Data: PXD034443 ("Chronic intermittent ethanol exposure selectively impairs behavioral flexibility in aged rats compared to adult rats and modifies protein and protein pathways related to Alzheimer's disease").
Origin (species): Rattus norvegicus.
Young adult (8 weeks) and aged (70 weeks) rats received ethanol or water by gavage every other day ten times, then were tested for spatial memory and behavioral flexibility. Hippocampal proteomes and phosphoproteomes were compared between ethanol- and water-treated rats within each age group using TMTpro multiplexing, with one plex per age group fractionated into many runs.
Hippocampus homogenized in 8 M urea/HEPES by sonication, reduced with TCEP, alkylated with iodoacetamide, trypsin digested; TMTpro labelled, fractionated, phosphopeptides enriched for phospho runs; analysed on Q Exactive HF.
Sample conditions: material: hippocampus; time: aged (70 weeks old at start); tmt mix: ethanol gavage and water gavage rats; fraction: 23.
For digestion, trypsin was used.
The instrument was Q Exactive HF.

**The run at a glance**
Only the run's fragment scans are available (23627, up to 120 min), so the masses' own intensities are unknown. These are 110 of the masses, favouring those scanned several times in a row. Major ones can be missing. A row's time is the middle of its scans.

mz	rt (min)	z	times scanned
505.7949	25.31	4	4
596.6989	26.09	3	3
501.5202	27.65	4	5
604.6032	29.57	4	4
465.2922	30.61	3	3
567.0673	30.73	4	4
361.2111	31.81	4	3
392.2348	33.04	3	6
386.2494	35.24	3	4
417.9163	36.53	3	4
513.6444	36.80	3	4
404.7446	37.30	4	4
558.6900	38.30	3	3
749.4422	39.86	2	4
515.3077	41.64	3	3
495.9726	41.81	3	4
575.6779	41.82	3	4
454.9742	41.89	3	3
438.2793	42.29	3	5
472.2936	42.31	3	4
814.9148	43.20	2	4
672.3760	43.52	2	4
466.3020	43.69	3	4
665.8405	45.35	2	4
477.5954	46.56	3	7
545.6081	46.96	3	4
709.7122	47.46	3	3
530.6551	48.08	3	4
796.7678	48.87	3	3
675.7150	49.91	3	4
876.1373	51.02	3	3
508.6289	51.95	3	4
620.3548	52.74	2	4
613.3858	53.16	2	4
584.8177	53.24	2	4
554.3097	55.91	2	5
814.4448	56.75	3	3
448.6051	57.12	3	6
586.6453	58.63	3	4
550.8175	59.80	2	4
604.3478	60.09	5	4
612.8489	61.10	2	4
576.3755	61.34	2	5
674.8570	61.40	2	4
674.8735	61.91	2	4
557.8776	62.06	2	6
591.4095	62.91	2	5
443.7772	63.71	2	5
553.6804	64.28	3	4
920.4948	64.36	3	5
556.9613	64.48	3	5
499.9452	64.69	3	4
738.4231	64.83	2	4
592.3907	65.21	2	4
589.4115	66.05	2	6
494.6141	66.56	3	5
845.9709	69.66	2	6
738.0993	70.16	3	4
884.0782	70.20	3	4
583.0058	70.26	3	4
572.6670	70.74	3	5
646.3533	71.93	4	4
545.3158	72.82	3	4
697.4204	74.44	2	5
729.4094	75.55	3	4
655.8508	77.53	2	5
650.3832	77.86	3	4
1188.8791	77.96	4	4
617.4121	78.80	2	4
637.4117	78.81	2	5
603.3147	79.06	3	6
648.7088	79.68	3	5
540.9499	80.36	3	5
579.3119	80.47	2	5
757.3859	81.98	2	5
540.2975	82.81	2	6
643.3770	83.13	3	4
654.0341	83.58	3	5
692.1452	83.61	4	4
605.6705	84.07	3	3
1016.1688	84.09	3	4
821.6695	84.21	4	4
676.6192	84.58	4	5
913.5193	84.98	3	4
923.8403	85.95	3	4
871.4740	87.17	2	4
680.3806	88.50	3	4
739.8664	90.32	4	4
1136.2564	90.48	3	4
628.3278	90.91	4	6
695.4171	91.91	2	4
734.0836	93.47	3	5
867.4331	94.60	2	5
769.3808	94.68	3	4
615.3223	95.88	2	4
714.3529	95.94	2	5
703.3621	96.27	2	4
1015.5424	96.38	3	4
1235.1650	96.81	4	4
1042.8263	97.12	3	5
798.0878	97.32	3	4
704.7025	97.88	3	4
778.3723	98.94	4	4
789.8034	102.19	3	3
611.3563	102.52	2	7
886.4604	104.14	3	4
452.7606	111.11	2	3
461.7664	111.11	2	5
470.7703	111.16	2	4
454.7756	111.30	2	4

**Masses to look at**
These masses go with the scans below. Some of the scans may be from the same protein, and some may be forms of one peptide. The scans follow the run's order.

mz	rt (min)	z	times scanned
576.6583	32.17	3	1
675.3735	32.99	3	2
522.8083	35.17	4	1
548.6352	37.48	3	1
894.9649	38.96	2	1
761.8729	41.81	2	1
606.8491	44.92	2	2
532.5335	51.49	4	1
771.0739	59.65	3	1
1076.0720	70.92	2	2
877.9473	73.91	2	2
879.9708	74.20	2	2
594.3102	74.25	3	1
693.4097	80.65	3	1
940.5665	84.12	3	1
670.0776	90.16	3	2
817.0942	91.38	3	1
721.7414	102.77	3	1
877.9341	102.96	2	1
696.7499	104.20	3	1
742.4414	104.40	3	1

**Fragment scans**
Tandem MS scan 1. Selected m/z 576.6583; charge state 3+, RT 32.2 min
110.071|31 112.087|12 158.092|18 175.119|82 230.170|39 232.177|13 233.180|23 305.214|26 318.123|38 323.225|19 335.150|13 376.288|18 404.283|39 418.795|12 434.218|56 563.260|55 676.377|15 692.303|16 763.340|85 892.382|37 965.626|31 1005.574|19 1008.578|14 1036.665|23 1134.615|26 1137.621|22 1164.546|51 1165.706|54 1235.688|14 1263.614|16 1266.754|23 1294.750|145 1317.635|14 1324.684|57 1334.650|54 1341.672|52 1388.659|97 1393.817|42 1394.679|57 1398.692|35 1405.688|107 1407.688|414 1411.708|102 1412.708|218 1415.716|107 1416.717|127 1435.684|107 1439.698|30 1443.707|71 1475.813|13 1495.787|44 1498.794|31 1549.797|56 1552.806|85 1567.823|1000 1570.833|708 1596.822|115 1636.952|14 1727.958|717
Assignment: [TMTpro]-VK[TMTpro]EAEEVC[Carbamidomethyl]R - 0.90
Protein: Formin 2 (Fmn2, A0A8I6AUE2)
Annotated peaks: 112.087 imm. R-17, 158.092 y(1)-17, 175.119 y(1), 305.214 whole tag, 318.123 y(2)-17, 335.150 y(2), 376.288 a(1), 404.283 b(1), 418.795 b(2)^2, 434.218 y(3), 563.260 y(4), 692.303 y(5), 763.340 y(6), 892.382 y(7), 965.626 b(3), 1036.665 b(4), 1165.706 b(5), 1266.754 a(6), 1294.750 b(6), 1324.684 y(8), 1393.817 b(7), 1727.958 precursor

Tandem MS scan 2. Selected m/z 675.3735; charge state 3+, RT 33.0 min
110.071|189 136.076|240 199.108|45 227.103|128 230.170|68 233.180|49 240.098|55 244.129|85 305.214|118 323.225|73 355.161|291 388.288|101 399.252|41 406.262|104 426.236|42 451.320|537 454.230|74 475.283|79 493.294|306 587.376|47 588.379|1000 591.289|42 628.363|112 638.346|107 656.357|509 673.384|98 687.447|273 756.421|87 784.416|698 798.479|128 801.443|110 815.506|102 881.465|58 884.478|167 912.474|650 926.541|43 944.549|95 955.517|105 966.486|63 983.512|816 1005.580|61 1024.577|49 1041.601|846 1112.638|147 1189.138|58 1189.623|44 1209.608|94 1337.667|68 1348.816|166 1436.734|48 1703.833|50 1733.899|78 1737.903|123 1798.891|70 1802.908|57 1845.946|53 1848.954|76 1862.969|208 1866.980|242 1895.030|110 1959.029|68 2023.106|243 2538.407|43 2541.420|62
Assignment: [TMTpro]-TSYQQAPEQVHK[TMTpro] - 0.99
Protein: Cholinephosphotransferase 1 (Chpt1, Q66H21)
Annotated peaks: 110.071 imm. H, 136.076 imm. Y, 199.108 PE-28 internal, 227.103 PE internal, 305.214 whole tag, 355.161 PEQ internal, 406.262 b(1), 451.320 y(1), 454.230 PEQV internal, 475.283 b(2)-18, 493.294 b(2), 588.379 y(2), 591.289 PEQVH internal, 628.363 a(3), 638.346 b(3)-18, 656.357 b(3), 687.447 y(3), 756.421 a(4), 784.416 b(4), 798.479 y(4)-17, 815.506 y(4), 884.478 a(5), 912.474 b(5), 926.541 y(5)-18, 944.549 y(5), 955.517 a(6), 966.486 b(6)-17, 983.512 b(6), 1024.577 y(6)-17, 1041.601 y(6), 1112.638 y(7), 1209.608 b(8), 1337.667 b(9), 1436.734 b(10)

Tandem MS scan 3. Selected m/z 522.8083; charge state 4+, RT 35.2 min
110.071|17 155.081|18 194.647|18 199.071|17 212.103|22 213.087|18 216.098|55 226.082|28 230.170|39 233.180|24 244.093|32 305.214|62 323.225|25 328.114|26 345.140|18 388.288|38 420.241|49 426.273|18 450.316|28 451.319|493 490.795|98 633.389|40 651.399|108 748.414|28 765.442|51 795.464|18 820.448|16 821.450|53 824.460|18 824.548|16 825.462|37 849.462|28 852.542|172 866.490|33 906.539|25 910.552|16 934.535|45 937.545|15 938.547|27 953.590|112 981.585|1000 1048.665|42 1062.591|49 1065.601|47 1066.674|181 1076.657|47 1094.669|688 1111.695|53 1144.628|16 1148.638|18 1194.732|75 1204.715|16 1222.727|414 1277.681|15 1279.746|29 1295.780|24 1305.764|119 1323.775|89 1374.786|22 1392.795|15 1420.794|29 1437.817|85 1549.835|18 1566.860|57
Assignment: [TMTpro]-DK[TMTpro]EIQTNEAK[TMTpro] - 0.99
Protein: Autophagy-related protein 16-1 (Atg16l1, D3ZFK6)
Annotated peaks: 216.098 TN internal, 226.082 NE-18 internal, 244.093 NE internal, 305.214 whole tag, 345.140 TNE internal, 420.241 b(1), 451.319 y(1), 633.389 y(3)-18, 651.399 y(3), 748.414 y(4)-17, 765.442 y(4), 824.548 a(2), 849.462 y(5)-17, 852.542 b(2), 866.490 y(5), 953.590 a(3), 981.585 b(3), 1066.674 a(4), 1076.657 b(4)-18, 1094.669 b(4), 1194.732 a(5), 1204.715 b(5)-18, 1222.727 b(5), 1295.780 a(6), 1305.764 b(6)-18, 1323.775 b(6), 1420.794 b(7)-17, 1437.817 b(7), 1549.835 b(8)-17, 1566.860 b(8)

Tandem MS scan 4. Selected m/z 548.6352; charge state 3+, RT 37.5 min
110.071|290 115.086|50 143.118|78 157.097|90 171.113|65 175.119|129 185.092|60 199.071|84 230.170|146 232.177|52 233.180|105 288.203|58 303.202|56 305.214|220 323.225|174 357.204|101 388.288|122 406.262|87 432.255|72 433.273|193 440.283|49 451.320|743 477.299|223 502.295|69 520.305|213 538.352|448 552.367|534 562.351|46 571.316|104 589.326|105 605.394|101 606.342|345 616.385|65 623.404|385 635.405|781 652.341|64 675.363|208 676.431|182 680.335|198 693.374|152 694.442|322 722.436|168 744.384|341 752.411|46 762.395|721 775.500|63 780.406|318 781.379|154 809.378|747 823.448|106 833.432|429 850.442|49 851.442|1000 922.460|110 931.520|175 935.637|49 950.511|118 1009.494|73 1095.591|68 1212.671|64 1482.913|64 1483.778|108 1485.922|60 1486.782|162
Assignment: [TMTpro]-QSC[Carbamidomethyl]ELSPSK[TMTpro] - 0.99
Protein: Ras GTPase-activating protein 1 (Rasa1, P50904)
Annotated peaks: 305.214 whole tag, 433.273 b(1), 451.320 y(1), 502.295 b(2)-18, 520.305 b(2), 538.352 y(2), 635.405 y(3), 652.341 a(3), 680.335 b(3), 722.436 y(4), 781.379 a(4), 809.378 b(4), 922.460 b(5), 1009.494 b(6)

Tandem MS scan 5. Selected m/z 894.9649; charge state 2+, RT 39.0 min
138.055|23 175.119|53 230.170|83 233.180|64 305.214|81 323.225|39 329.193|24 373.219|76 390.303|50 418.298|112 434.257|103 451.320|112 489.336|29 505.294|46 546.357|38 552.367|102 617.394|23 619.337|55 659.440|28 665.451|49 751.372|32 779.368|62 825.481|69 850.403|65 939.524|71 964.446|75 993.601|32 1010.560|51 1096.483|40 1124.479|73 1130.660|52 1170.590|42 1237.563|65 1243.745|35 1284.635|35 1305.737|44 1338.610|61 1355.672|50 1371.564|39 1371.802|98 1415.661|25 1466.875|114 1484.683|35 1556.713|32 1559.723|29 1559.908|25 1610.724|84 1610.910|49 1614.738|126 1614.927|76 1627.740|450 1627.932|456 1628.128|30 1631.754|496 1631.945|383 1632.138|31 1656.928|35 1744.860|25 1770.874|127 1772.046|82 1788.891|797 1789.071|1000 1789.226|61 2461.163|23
Assignment: [TMTpro]-EANC[Carbamidomethyl]ANC[Carbamidomethyl]LTK[TMTpro] - 0.99
Protein: Osteoclastogenesis associated transmembrane protein 1 (Ostm1, Q4QQU9)
Annotated peaks: 305.214 whole tag, 434.257 b(1), 451.320 y(1), 505.294 b(2), 552.367 y(2), 619.337 b(3), 665.451 y(3), 751.372 a(4), 779.368 b(4), 825.481 y(4), 850.403 b(5), 939.524 y(5), 964.446 b(6), 1010.560 y(6), 1096.483 a(7), 1124.479 b(7), 1170.590 y(7), 1237.563 b(8), 1284.635 y(8), 1338.610 b(9), 1355.672 y(9)

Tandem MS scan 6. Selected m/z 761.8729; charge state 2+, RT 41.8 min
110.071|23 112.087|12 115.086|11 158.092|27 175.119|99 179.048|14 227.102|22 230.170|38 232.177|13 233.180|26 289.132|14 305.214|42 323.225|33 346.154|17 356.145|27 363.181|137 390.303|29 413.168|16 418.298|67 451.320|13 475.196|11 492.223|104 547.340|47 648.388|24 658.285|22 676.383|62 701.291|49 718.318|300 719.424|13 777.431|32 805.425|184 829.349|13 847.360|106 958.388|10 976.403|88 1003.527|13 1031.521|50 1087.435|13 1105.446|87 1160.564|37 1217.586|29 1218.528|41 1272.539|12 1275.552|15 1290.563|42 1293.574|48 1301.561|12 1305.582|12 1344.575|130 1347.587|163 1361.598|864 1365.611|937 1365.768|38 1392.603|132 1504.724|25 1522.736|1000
Assignment: [TMTpro]-LEEEPEEGMR - 0.99
Protein: Formin 2 (Fmn2, A0A8I6AUE2)
Annotated peaks: 112.087 imm. R-17, 158.092 y(1)-17, 175.119 y(1), 289.132 y(2)-17, 305.214 whole tag, 346.154 y(3)-17, 356.145 EEP internal, 363.181 y(3), 390.303 a(1), 413.168 PEEG internal, 418.298 b(1), 475.196 y(4)-17, 492.223 y(4), 547.340 b(2), 648.388 a(3), 676.383 b(3), 701.291 y(6)-17, 718.318 y(6), 777.431 a(4), 805.425 b(4), 829.349 y(7)-18, 847.360 y(7), 958.388 y(8)-18, 976.403 y(8), 1003.527 a(6), 1031.521 b(6), 1087.435 y(9)-18, 1105.446 y(9), 1160.564 b(7), 1217.586 b(8), 1522.736 precursor

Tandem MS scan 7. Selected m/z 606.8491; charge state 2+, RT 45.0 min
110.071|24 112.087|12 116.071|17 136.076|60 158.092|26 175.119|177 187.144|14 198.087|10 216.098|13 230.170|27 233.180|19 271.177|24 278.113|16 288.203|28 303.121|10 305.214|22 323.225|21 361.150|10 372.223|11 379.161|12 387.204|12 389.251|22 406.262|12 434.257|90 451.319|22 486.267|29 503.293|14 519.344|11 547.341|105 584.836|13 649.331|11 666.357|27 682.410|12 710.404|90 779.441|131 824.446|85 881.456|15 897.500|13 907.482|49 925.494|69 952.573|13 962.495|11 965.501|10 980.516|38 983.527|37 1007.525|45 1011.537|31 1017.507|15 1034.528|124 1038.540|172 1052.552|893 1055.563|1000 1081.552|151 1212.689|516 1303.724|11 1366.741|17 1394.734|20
Assignment: [TMTpro]-EIYNTIR - 0.90; alternatively [TMTpro]-ELYNTIR - 0.10
Protein: Ras GTPase-activating protein 1 (Rasa1, P50904)
Annotated peaks (best match): 112.087 imm. R-17, 136.076 imm. Y, 158.092 y(1)-17, 175.119 y(1), 271.177 y(2)-17, 288.203 y(2), 305.214 whole tag, 361.150 YNT-18 internal, 372.223 y(3)-17, 379.161 YNT internal, 389.251 y(3), 406.262 a(1), 434.257 b(1), 486.267 y(4)-17, 503.293 y(4), 519.344 a(2), 547.341 b(2), 649.331 y(5)-17, 666.357 y(5), 682.410 a(3), 710.404 b(3), 779.441 y(6), 824.446 b(4), 897.500 a(5), 907.482 b(5)-18, 925.494 b(5), 1212.689 precursor

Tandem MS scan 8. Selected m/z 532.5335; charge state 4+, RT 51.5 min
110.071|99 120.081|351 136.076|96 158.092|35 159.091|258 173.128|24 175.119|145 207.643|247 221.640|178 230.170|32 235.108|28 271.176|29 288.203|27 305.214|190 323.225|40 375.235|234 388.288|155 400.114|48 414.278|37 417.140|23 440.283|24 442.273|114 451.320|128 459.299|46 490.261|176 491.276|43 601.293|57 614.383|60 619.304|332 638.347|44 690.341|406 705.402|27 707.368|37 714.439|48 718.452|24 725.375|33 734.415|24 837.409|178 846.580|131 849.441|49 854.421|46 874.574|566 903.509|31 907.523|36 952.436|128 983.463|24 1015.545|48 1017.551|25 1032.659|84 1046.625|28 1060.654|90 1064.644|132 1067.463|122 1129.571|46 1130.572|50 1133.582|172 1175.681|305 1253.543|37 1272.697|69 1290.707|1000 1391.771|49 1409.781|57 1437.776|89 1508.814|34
Assignment: [TMTpro]-HK[TMTpro]WN[Deamidated]DFAEDSLR - 0.99
Protein: Dynamin-like GTPase OPA1, mitochondrial (Opa1, Q2TA68)
Annotated peaks: 110.071 imm. H, 120.081 imm. F, 158.092 y(1)-17, 159.091 imm. W, 175.119 y(1), 221.640 b(1)^2, 271.176 y(2)-17, 288.203 y(2), 305.214 whole tag, 375.235 y(3), 414.278 a(1), 417.140 WN[Deamidated]D internal, 442.273 b(1), 490.261 y(4), 601.293 y(5)-18, 619.304 y(5), 690.341 y(6), 734.415 K[TMTpro]WN[Deamidated] internal, 837.409 y(7), 846.580 a(2), 849.441 K[TMTpro]WN[Deamidated]D internal, 874.574 b(2), 952.436 y(8), 1032.659 a(3), 1060.654 b(3), 1067.463 y(9), 1175.681 b(4), 1253.543 y(10), 1272.697 b(5)-18, 1290.707 b(5), 1409.781 a(6), 1437.776 b(6), 1508.814 b(7)

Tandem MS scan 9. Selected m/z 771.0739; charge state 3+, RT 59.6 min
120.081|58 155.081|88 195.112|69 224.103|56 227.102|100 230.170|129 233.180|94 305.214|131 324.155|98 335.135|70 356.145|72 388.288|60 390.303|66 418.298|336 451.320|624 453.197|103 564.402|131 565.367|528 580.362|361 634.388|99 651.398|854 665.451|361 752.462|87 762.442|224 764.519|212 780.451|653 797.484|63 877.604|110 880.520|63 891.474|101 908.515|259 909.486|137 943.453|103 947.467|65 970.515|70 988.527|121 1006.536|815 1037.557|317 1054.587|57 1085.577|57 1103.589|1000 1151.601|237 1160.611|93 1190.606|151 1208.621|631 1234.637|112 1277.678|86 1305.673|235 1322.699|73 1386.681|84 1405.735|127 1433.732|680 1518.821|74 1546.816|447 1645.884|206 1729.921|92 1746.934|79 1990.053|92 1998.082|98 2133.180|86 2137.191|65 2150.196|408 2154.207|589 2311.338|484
Assignment: [TMTpro]-LFSQQENGPPEEAEK[TMTpro] - 0.99
Protein: Formin 2 (Fmn2, A0A8I6AUE2)
Annotated peaks: 120.081 imm. F, 155.081 GP internal, 195.112 PP internal, 227.102 PE internal, 305.214 whole tag, 324.155 PPE internal, 356.145 PEE internal, 390.303 a(1), 418.298 b(1), 451.320 y(1), 453.197 PPEE internal, 565.367 b(2), 580.362 y(2), 634.388 b(3)-18, 651.398 y(3), 752.462 a(4), 762.442 b(4)-18, 780.451 b(4), 880.520 a(5), 908.515 b(5), 909.486 y(5), 947.467 y(14)^2, 988.527 y(6)-18, 1006.536 y(6), 1037.557 b(6), 1085.577 y(7)-18, 1103.589 y(7), 1151.601 b(7), 1160.611 y(8), 1190.606 b(8)-18, 1208.621 b(8), 1277.678 a(9), 1305.673 b(9), 1386.681 y(10)-17

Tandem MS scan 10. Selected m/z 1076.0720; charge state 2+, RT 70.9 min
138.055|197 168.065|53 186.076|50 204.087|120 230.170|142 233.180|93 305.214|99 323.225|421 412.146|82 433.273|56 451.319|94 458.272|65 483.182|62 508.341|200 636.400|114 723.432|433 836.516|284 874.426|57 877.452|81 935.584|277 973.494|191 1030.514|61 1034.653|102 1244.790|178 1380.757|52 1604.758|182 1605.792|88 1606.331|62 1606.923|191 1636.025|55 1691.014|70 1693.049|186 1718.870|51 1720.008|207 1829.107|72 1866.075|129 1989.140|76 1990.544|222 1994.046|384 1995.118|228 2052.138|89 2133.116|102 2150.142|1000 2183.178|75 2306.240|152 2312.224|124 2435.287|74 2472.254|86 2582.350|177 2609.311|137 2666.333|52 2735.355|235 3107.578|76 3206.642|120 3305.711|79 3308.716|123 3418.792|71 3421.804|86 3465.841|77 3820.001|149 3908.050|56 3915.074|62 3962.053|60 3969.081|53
Assignment: [TMTpro]-QLGEVASFGGSNIEPSVR - 0.60
Protein: Dystrophin (Dmd, P11530), if the peptide is right
Annotated peaks: 305.214 whole tag, 433.273 b(1), 458.272 y(4), 1605.792 y(16), 1718.870 y(17)

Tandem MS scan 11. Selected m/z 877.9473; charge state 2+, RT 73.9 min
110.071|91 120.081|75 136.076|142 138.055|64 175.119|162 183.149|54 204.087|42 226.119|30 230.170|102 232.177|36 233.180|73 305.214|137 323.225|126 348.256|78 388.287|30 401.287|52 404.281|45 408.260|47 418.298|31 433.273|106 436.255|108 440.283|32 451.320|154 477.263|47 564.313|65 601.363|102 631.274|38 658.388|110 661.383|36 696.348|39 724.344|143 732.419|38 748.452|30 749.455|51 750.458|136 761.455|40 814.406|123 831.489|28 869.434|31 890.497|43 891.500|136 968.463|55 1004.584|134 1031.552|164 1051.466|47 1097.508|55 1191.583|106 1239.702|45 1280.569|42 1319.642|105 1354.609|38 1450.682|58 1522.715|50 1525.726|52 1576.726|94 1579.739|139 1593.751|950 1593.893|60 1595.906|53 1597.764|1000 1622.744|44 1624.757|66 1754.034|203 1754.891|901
Assignment: [TMTpro]-MQC[Carbamidomethyl]PFEQELLR - 0.99
Protein: Actin-associated protein FAM107A (RGD1306327, A6K0B1)
Annotated peaks: 120.081 imm. F, 175.119 y(1), 305.214 whole tag, 401.287 y(3), 408.260 a(1), 436.255 b(1), 564.313 b(2), 658.388 y(5), 696.348 a(3), 724.344 b(3), 869.434 precursor-17^2, 968.463 b(5), 1031.552 y(8), 1097.508 b(6), 1191.583 y(9), 1319.642 y(10), 1354.609 b(8), 1754.891 precursor

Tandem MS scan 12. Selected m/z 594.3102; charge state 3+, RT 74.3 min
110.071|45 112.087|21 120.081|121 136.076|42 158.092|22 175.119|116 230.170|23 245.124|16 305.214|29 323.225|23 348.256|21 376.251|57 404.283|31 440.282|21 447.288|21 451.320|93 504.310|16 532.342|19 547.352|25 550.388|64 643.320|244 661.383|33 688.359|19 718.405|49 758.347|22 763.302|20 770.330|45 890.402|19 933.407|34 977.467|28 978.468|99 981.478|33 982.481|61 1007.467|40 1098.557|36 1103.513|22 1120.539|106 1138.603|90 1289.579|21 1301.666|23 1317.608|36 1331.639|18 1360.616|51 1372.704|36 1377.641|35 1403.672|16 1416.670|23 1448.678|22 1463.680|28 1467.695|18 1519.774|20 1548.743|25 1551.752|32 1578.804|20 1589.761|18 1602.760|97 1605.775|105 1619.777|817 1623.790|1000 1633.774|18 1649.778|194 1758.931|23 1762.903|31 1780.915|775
Assignment: [TMTpro]-VAGEGLAVDYAFSR with a sodium ion in place of a proton (+21.982 Da) (unlocalised) - 0.90
Protein: AP-3 complex subunit beta (Ap3b2, A0ABK0LE23)
Annotated peaks: 112.087 imm. R-17, 120.081 imm. F, 136.076 imm. Y, 158.092 y(1)-17, 175.119 y(1), 245.124 y(2)-17, 305.214 whole tag, 404.283 b(1), 532.342 b(3), 643.320 y(5), 661.383 b(4), 718.405 b(5), 763.302 y(6)-17, 933.407 y(8)-17, 1103.513 y(10)-17, 1120.539 y(10), 1138.603 b(9), 1289.579 y(12)-17, 1301.666 b(10), 1360.616 y(13)-17, 1372.704 b(11), 1377.641 y(13), 1519.774 b(12), 1780.915 precursor

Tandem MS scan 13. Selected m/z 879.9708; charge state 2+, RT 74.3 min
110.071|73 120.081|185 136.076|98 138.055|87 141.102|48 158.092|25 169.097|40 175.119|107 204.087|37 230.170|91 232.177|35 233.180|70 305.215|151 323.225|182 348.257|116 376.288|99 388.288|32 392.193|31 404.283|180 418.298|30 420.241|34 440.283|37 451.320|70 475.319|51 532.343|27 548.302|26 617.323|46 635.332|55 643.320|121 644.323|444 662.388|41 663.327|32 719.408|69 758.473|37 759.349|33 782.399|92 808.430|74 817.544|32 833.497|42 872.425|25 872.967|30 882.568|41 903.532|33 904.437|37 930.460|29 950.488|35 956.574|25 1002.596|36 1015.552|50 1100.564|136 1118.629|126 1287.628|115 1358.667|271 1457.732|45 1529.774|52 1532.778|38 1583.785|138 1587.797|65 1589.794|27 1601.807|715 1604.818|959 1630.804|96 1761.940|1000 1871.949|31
Against scan 12, the neutral mass is about 21.98 Da lighter. Shared peaks include scan 12's b(1), b(3), y(1) and y(5).
Assignment: [TMTpro]-VAGEGLAVDYAFSR - 0.90
Protein: AP-3 complex subunit beta (Ap3b2, A0ABK0LE23)
Annotated peaks: 120.081 imm. F, 136.076 imm. Y, 158.092 y(1)-17, 175.119 y(1), 305.215 whole tag, 376.288 a(1), 392.193 y(3)-17, 404.283 b(1), 475.319 b(2), 532.343 b(3), 643.320 y(5)

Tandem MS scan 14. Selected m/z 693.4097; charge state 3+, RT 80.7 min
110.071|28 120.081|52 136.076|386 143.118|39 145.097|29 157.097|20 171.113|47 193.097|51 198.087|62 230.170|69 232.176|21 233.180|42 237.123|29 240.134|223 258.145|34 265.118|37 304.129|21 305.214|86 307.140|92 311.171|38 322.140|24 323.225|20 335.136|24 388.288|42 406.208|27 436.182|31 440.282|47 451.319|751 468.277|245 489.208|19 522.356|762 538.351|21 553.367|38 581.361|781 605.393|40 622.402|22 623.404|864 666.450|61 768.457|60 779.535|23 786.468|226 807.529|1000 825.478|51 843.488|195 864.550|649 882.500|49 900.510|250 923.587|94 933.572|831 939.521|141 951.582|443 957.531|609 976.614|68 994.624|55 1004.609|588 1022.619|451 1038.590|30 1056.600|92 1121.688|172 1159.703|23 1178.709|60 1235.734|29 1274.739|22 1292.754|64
Assignment: [TMTpro]-YIILGSAVGGGYTAK[TMTpro] - 0.99
Protein: Dynamin-like GTPase OPA1, mitochondrial (Opa1, Q2TA68)
Annotated peaks: 136.076 imm. Y, 143.118 LG-28 internal, 157.097 VG internal, 171.113 LG internal, 237.123 YT-28 internal, 240.134 LGS-18 internal, 258.145 LGS internal, 265.118 YT internal, 304.129 GYT-18 internal, 305.214 whole tag, 322.140 GYT internal, 335.136 GGGY internal, 440.282 a(1), 451.319 y(1), 468.277 b(1), 522.356 y(2), 553.367 a(2), 581.361 b(2), 605.393 y(3)-18, 623.404 y(3), 666.450 a(3), 768.457 y(4)-18, 779.535 a(4), 786.468 y(4), 807.529 b(4), 825.478 y(5)-18, 843.488 y(5), 864.550 b(5), 882.500 y(6)-18, 900.510 y(6), 923.587 a(6), 933.572 b(6)-18, 939.521 y(7)-18, 951.582 b(6), 957.531 y(7), 994.624 a(7), 1004.609 b(7)-18, 1022.619 b(7), 1038.590 y(8)-18, 1056.600 y(8), 1121.688 b(8), 1178.709 b(9), 1235.734 b(10), 1274.739 b(11)-18, 1292.754 b(11)

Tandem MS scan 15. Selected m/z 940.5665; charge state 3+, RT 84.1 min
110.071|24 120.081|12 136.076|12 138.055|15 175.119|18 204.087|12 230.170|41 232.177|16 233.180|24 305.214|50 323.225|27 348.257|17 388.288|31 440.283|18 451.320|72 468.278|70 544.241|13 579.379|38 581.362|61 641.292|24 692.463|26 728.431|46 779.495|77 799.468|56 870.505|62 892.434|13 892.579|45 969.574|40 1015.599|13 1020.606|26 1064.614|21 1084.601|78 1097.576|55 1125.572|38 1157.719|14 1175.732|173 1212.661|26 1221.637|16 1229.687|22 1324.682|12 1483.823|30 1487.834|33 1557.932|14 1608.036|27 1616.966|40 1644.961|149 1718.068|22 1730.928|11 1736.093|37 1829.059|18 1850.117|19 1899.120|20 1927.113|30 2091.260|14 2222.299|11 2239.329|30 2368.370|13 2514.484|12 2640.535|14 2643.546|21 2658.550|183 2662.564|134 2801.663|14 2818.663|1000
Assignment: [TMTpro]-YIFAAVDQK[TMTpro]PSVISLQK[TMTpro] - 0.99
Protein: Rho guanine nucleotide exchange factor 28 (Arhgef28, P0C6P5)
Annotated peaks: 120.081 imm. F, 136.076 imm. Y, 305.214 whole tag, 440.283 a(1), 451.320 y(1), 468.278 b(1), 579.379 y(2), 581.362 b(2), 692.463 y(3), 728.431 b(3), 779.495 y(4), 799.468 b(4), 870.505 b(5), 892.579 y(5), 969.574 b(6), 1064.614 b(14)^2, 1084.601 b(7), 1157.719 y(8)-18, 1175.732 y(8), 1212.661 b(8), 1608.036 y(9), 1616.966 a(9), 1644.961 b(9), 1718.068 y(10)-18, 1736.093 y(10), 1829.059 b(11), 2222.299 y(15)-17, 2239.329 y(15)

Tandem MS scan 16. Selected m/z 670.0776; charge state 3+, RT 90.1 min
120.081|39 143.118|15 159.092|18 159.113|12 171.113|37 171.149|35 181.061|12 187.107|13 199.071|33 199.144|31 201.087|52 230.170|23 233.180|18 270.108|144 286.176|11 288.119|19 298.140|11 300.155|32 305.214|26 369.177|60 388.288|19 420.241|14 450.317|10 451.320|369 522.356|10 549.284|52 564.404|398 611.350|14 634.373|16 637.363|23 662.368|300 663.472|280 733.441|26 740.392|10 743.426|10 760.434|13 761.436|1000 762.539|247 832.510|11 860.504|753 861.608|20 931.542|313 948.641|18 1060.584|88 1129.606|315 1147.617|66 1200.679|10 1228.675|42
Assignment: [TMTpro]-DELVVAESVVVIK[TMTpro] - 0.55; alternatively [TMTpro]-DEIVVAESVVVIK[TMTpro] - 0.45
Protein: AP-3 complex subunit beta (Ap3b2, A0ABK0LE23)
Annotated peaks (best match): 143.118 VA-28 internal, 159.113 SV-28 internal, 171.113 VA internal, 171.149 VV-28 internal, 187.107 SV internal, 199.144 VV internal, 201.087 AE internal, 270.108 AES-18 internal, 286.176 SVV internal, 288.119 AES internal, 300.155 VAE internal, 305.214 whole tag, 420.241 b(1), 451.320 y(1), 549.284 b(2), 564.404 y(2), 634.373 a(3), 662.368 b(3), 663.472 y(3), 733.441 a(4), 743.426 b(4)-18, 761.436 b(4), 762.539 y(4), 832.510 a(5), 860.504 b(5), 861.608 y(5), 931.542 b(6), 948.641 y(6), 1060.584 b(7), 1129.606 b(8)-18, 1147.617 b(8), 1228.675 b(9)-18

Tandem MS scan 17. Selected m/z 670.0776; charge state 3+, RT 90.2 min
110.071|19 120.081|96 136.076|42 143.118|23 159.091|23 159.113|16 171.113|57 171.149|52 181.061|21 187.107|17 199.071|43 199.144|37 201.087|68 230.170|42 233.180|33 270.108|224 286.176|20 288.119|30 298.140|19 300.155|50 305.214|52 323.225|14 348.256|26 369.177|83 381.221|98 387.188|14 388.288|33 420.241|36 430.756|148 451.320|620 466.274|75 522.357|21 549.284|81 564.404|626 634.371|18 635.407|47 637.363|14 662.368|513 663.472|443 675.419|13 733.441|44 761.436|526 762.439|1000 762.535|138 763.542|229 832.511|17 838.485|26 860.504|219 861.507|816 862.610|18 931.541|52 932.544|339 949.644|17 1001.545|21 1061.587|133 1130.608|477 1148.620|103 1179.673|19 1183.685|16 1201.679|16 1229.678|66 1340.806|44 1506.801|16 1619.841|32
Assignment: [TMTpro]-DELVVAESVVVIK[TMTpro] - 0.55; alternatively [TMTpro]-DEIVVAESVVVIK[TMTpro] - 0.45
Protein: AP-3 complex subunit beta (Ap3b2, A0ABK0LE23)
Annotated peaks (best match): 270.108 AES-18 internal, 286.176 SVV internal, 288.119 AES internal, 300.155 VAE internal, 305.214 whole tag, 387.188 VAES internal, 420.241 b(1), 451.320 y(1), 549.284 b(2), 564.404 y(2), 634.371 a(3), 662.368 b(3), 663.472 y(3), 733.441 a(4), 761.436 b(4), 762.535 y(4), 832.511 a(5), 860.504 b(5), 931.541 b(6)

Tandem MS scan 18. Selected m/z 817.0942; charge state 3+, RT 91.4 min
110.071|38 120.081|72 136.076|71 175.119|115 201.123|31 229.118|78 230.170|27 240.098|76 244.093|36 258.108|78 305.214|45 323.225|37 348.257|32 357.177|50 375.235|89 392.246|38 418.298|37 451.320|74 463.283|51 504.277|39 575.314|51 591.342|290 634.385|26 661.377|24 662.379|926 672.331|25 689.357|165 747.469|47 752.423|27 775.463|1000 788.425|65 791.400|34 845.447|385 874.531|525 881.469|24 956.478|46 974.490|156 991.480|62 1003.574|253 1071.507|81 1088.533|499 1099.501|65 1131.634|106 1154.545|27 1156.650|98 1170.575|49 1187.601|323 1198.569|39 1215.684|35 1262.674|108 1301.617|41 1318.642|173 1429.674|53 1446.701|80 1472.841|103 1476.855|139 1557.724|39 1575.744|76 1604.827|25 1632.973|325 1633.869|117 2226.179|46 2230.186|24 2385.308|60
Assignment: [TMTpro]-SAQALVEQMVNEGVNAESIR - 0.99
Protein: Dystrophin (Dmd, P11530)
Annotated peaks: 175.119 y(1), 201.123 SI internal, 229.118 VE internal, 240.098 EQ-18 internal, 244.093 NE internal, 258.108 EQ internal, 305.214 whole tag, 357.177 VEQ internal, 375.235 y(3), 392.246 b(1), 463.283 b(2), 504.277 y(4), 575.314 y(5), 591.342 b(3), 634.385 a(4), 662.379 b(4), 672.331 y(6)-17, 689.357 y(6), 747.469 a(5), 775.463 b(5), 788.425 y(7), 845.447 y(8), 874.531 b(6), 956.478 y(9)-18, 974.490 y(9), 1003.574 b(7), 1071.507 y(10)-17, 1088.533 y(10), 1131.634 b(8), 1170.575 y(11)-17, 1187.601 y(11), 1262.674 b(9), 1301.617 y(12)-17, 1318.642 y(12), 1429.674 y(13)-17, 1446.701 y(13), 1557.724 y(14)-18, 1575.744 y(14), 1604.827 b(12)

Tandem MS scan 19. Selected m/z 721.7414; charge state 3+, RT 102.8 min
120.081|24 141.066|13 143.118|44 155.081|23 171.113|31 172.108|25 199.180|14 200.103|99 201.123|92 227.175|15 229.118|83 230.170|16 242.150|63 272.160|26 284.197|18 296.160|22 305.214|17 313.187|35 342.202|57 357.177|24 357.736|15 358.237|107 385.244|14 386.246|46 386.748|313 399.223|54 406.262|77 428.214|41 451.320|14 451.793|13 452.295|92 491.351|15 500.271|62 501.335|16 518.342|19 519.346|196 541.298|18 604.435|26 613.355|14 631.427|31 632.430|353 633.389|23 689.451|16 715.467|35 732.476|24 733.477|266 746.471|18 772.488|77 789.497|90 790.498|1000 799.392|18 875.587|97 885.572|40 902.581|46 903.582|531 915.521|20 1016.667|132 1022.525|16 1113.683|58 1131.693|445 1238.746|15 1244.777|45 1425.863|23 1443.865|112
Assignment: [TMTpro]-LSQPAGGLLDSITNIFGR - 0.60
Protein: Autophagy-related protein 16-1 (Atg16l1, D3ZFK6), if the peptide is right
Annotated peaks: 120.081 imm. F, 305.214 whole tag, 633.389 b(3), 915.521 b(7), 1022.525 y(9)

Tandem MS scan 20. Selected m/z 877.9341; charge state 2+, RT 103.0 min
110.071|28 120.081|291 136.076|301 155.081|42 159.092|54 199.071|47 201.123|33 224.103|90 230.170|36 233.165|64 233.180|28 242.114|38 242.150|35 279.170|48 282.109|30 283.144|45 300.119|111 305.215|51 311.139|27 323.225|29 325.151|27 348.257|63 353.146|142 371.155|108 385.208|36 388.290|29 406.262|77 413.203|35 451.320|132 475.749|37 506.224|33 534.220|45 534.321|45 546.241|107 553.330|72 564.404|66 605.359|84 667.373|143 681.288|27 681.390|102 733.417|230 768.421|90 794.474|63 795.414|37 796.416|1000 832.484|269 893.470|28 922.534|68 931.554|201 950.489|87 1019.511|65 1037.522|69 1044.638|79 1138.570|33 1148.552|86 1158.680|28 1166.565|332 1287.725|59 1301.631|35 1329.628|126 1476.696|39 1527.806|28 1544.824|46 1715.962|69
Assignment: [TMTpro]-TFNEPGSEYFIF - 0.99
Protein: SWI/SNF-related matrix-associated actin-dependent regulator of chromatin subfamily A member 4 (Smarca4, Q8K1P7)
Annotated peaks: 120.081 imm. F, 136.076 imm. Y, 155.081 PG internal, 224.103 PGS-18 internal, 242.114 PGS internal, 279.170 y(2), 283.144 YF-28 internal, 305.215 whole tag, 311.139 YF internal, 371.155 EPGS internal, 406.262 b(1), 534.220 PGSEY internal, 553.330 b(2), 667.373 b(3), 681.288 PGSEYF internal, 768.421 a(4), 796.416 b(4), 893.470 b(5), 950.489 b(6), 1019.511 b(7)-18, 1037.522 b(7), 1138.570 a(8), 1148.552 b(8)-18, 1166.565 b(8), 1301.631 a(9), 1329.628 b(9), 1476.696 b(10)

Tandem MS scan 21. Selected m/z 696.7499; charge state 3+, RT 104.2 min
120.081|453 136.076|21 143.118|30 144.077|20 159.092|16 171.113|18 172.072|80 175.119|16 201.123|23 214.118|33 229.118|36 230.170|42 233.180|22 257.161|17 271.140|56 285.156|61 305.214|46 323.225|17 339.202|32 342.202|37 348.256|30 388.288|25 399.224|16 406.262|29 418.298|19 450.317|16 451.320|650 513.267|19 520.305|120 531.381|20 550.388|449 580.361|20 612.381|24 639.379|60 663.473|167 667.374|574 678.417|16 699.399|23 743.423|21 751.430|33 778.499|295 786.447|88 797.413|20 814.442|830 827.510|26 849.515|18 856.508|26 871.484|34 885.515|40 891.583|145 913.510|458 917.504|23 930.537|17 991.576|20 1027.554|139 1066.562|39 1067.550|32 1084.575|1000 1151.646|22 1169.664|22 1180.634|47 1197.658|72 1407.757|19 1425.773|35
Assignment: [TMTpro]-TNFFVNGLLDLVK[TMTpro] - 0.99
Protein: E3 ubiquitin-protein ligase TRIM56 (Trim56, A6J044)
Annotated peaks: 120.081 imm. F, 143.118 GL-28 internal, 144.077 NG-28 internal, 171.113 GL internal, 172.072 NG internal, 201.123 LD-28 internal, 214.118 VN internal, 229.118 LD internal, 271.140 VNG internal, 285.156 NGL internal, 305.214 whole tag, 342.202 LLD internal, 399.224 GLLD internal, 406.262 b(1), 451.320 y(1), 520.305 b(2), 550.388 y(2), 639.379 a(3), 663.473 y(3), 667.374 b(3), 778.499 y(4), 786.447 a(4), 797.413 b(4)-17, 814.442 b(4), 885.515 a(5), 891.583 y(5), 913.510 b(5), 1027.554 b(6), 1066.562 b(7)-18, 1067.550 b(7)-17, 1084.575 b(7), 1169.664 a(8), 1180.634 b(8)-17, 1197.658 b(8), 1407.757 b(10)-18, 1425.773 b(10)

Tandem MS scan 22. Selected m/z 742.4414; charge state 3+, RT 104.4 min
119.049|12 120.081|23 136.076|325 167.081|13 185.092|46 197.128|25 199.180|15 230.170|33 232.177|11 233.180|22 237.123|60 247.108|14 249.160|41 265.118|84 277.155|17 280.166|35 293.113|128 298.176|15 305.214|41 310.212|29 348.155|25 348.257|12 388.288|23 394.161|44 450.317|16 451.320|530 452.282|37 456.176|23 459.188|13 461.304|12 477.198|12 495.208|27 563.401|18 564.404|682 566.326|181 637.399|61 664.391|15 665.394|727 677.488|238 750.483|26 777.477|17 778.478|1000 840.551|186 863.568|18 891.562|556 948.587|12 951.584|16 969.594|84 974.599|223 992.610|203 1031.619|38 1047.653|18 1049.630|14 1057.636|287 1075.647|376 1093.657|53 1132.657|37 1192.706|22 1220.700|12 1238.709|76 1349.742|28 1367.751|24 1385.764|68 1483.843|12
Assignment: [TMTpro]-FNVLLTTYEYIIK[TMTpro] - 0.99
Protein: SWI/SNF-related matrix-associated actin-dependent regulator of chromatin subfamily A member 4 (Smarca4, Q8K1P7)
Annotated peaks: 120.081 imm. F, 136.076 imm. Y, 237.123 TY-28 internal, 247.108 TY-18 internal, 249.160 YI-28 internal, 265.118 TY internal, 277.155 YI internal, 293.113 YE internal, 305.214 whole tag, 394.161 TYE internal, 451.320 y(1), 452.282 b(1), 456.176 YEY internal, 495.208 TTYE internal, 564.404 y(2), 566.326 b(2), 637.399 a(3), 665.394 b(3), 677.488 y(3), 750.483 a(4), 778.478 b(4), 840.551 y(4), 863.568 a(5), 891.562 b(5), 951.584 y(5)-18, 969.594 y(5), 974.599 b(6)-18, 992.610 b(6), 1075.647 b(7)-18, 1093.657 b(7), 1132.657 y(6), 1238.709 b(8)-18, 1367.751 b(9)-18, 1385.764 b(9)

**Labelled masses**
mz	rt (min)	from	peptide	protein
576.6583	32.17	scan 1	[TMTpro]-VK[TMTpro]EAEEVC[Carbamidomethyl]R	Fmn2
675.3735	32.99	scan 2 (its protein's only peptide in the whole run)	[TMTpro]-TSYQQAPEQVHK[TMTpro]	Chpt1 (rests on one peptide)
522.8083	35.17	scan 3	[TMTpro]-DK[TMTpro]EIQTNEAK[TMTpro]	Atg16l1
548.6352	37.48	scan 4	[TMTpro]-QSC[Carbamidomethyl]ELSPSK[TMTpro]	Rasa1
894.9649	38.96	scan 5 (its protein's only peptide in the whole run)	[TMTpro]-EANC[Carbamidomethyl]ANC[Carbamidomethyl]LTK[TMTpro]	Ostm1 (rests on one peptide)
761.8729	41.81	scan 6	[TMTpro]-LEEEPEEGMR	Fmn2
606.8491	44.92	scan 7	[TMTpro]-EIYNTIR	Rasa1
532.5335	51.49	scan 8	[TMTpro]-HK[TMTpro]WN[Deamidated]DFAEDSLR	Opa1
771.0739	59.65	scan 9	[TMTpro]-LFSQQENGPPEEAEK[TMTpro]	Fmn2
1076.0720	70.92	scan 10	[TMTpro]-QLGEVASFGGSNIEPSVR (uncertain)	Dmd, if the peptide is right
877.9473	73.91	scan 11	[TMTpro]-MQC[Carbamidomethyl]PFEQELLR	Actin-associated protein FAM107A (A6K0B1)
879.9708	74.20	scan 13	[TMTpro]-VAGEGLAVDYAFSR	Ap3b2
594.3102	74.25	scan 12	[TMTpro]-VAGEGLAVDYAFSR, carrying a sodium ion in place of a proton (+21.982 Da) at an undetermined site	Ap3b2
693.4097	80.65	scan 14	[TMTpro]-YIILGSAVGGGYTAK[TMTpro]	Opa1
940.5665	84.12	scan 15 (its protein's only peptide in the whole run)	[TMTpro]-YIFAAVDQK[TMTpro]PSVISLQK[TMTpro]	Arhgef28 (rests on one peptide)
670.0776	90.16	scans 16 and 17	[TMTpro]-DELVVAESVVVIK[TMTpro] (I or L uncertain)	Ap3b2
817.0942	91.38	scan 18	[TMTpro]-SAQALVEQMVNEGVNAESIR	Dmd
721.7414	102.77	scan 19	[TMTpro]-LSQPAGGLLDSITNIFGR (uncertain)	Atg16l1, if the peptide is right
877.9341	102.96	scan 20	[TMTpro]-TFNEPGSEYFIF	Smarca4
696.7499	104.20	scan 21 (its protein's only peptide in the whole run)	[TMTpro]-TNFFVNGLLDLVK[TMTpro]	Trim56 (rests on one peptide)
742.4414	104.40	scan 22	[TMTpro]-FNVLLTTYEYIIK[TMTpro]	Smarca4

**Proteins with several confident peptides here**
- Scans 1, 6 and 9: 3 peptides of Formin 2 (Fmn2, A0A8I6AUE2). These scans cover residues 362-371, 530-544 and 1558-1566 of its 1592 residues.
- Scans 4 and 7: 2 peptides of Ras GTPase-activating protein 1 (Rasa1, P50904). These scans cover residues 449-455 and 817-825 of its 1038 residues.
- Scans 8 and 14: 2 peptides of Dynamin-like GTPase OPA1, mitochondrial (Opa1, Q2TA68). These scans cover residues 102-116 and 712-723 of its 960 residues.
- Scans 12, 13, 16 and 17: 2 peptides of AP-3 complex subunit beta (Ap3b2, A0ABK0LE23). These scans cover residues 502-514 and 909-922 of its 1125 residues.
- Scans 20 and 22: 2 peptides of SWI/SNF-related matrix-associated actin-dependent regulator of chromatin subfamily A member 4 (Smarca4, Q8K1P7). These scans cover residues 853-865 and 1141-1152 of its 1613 residues.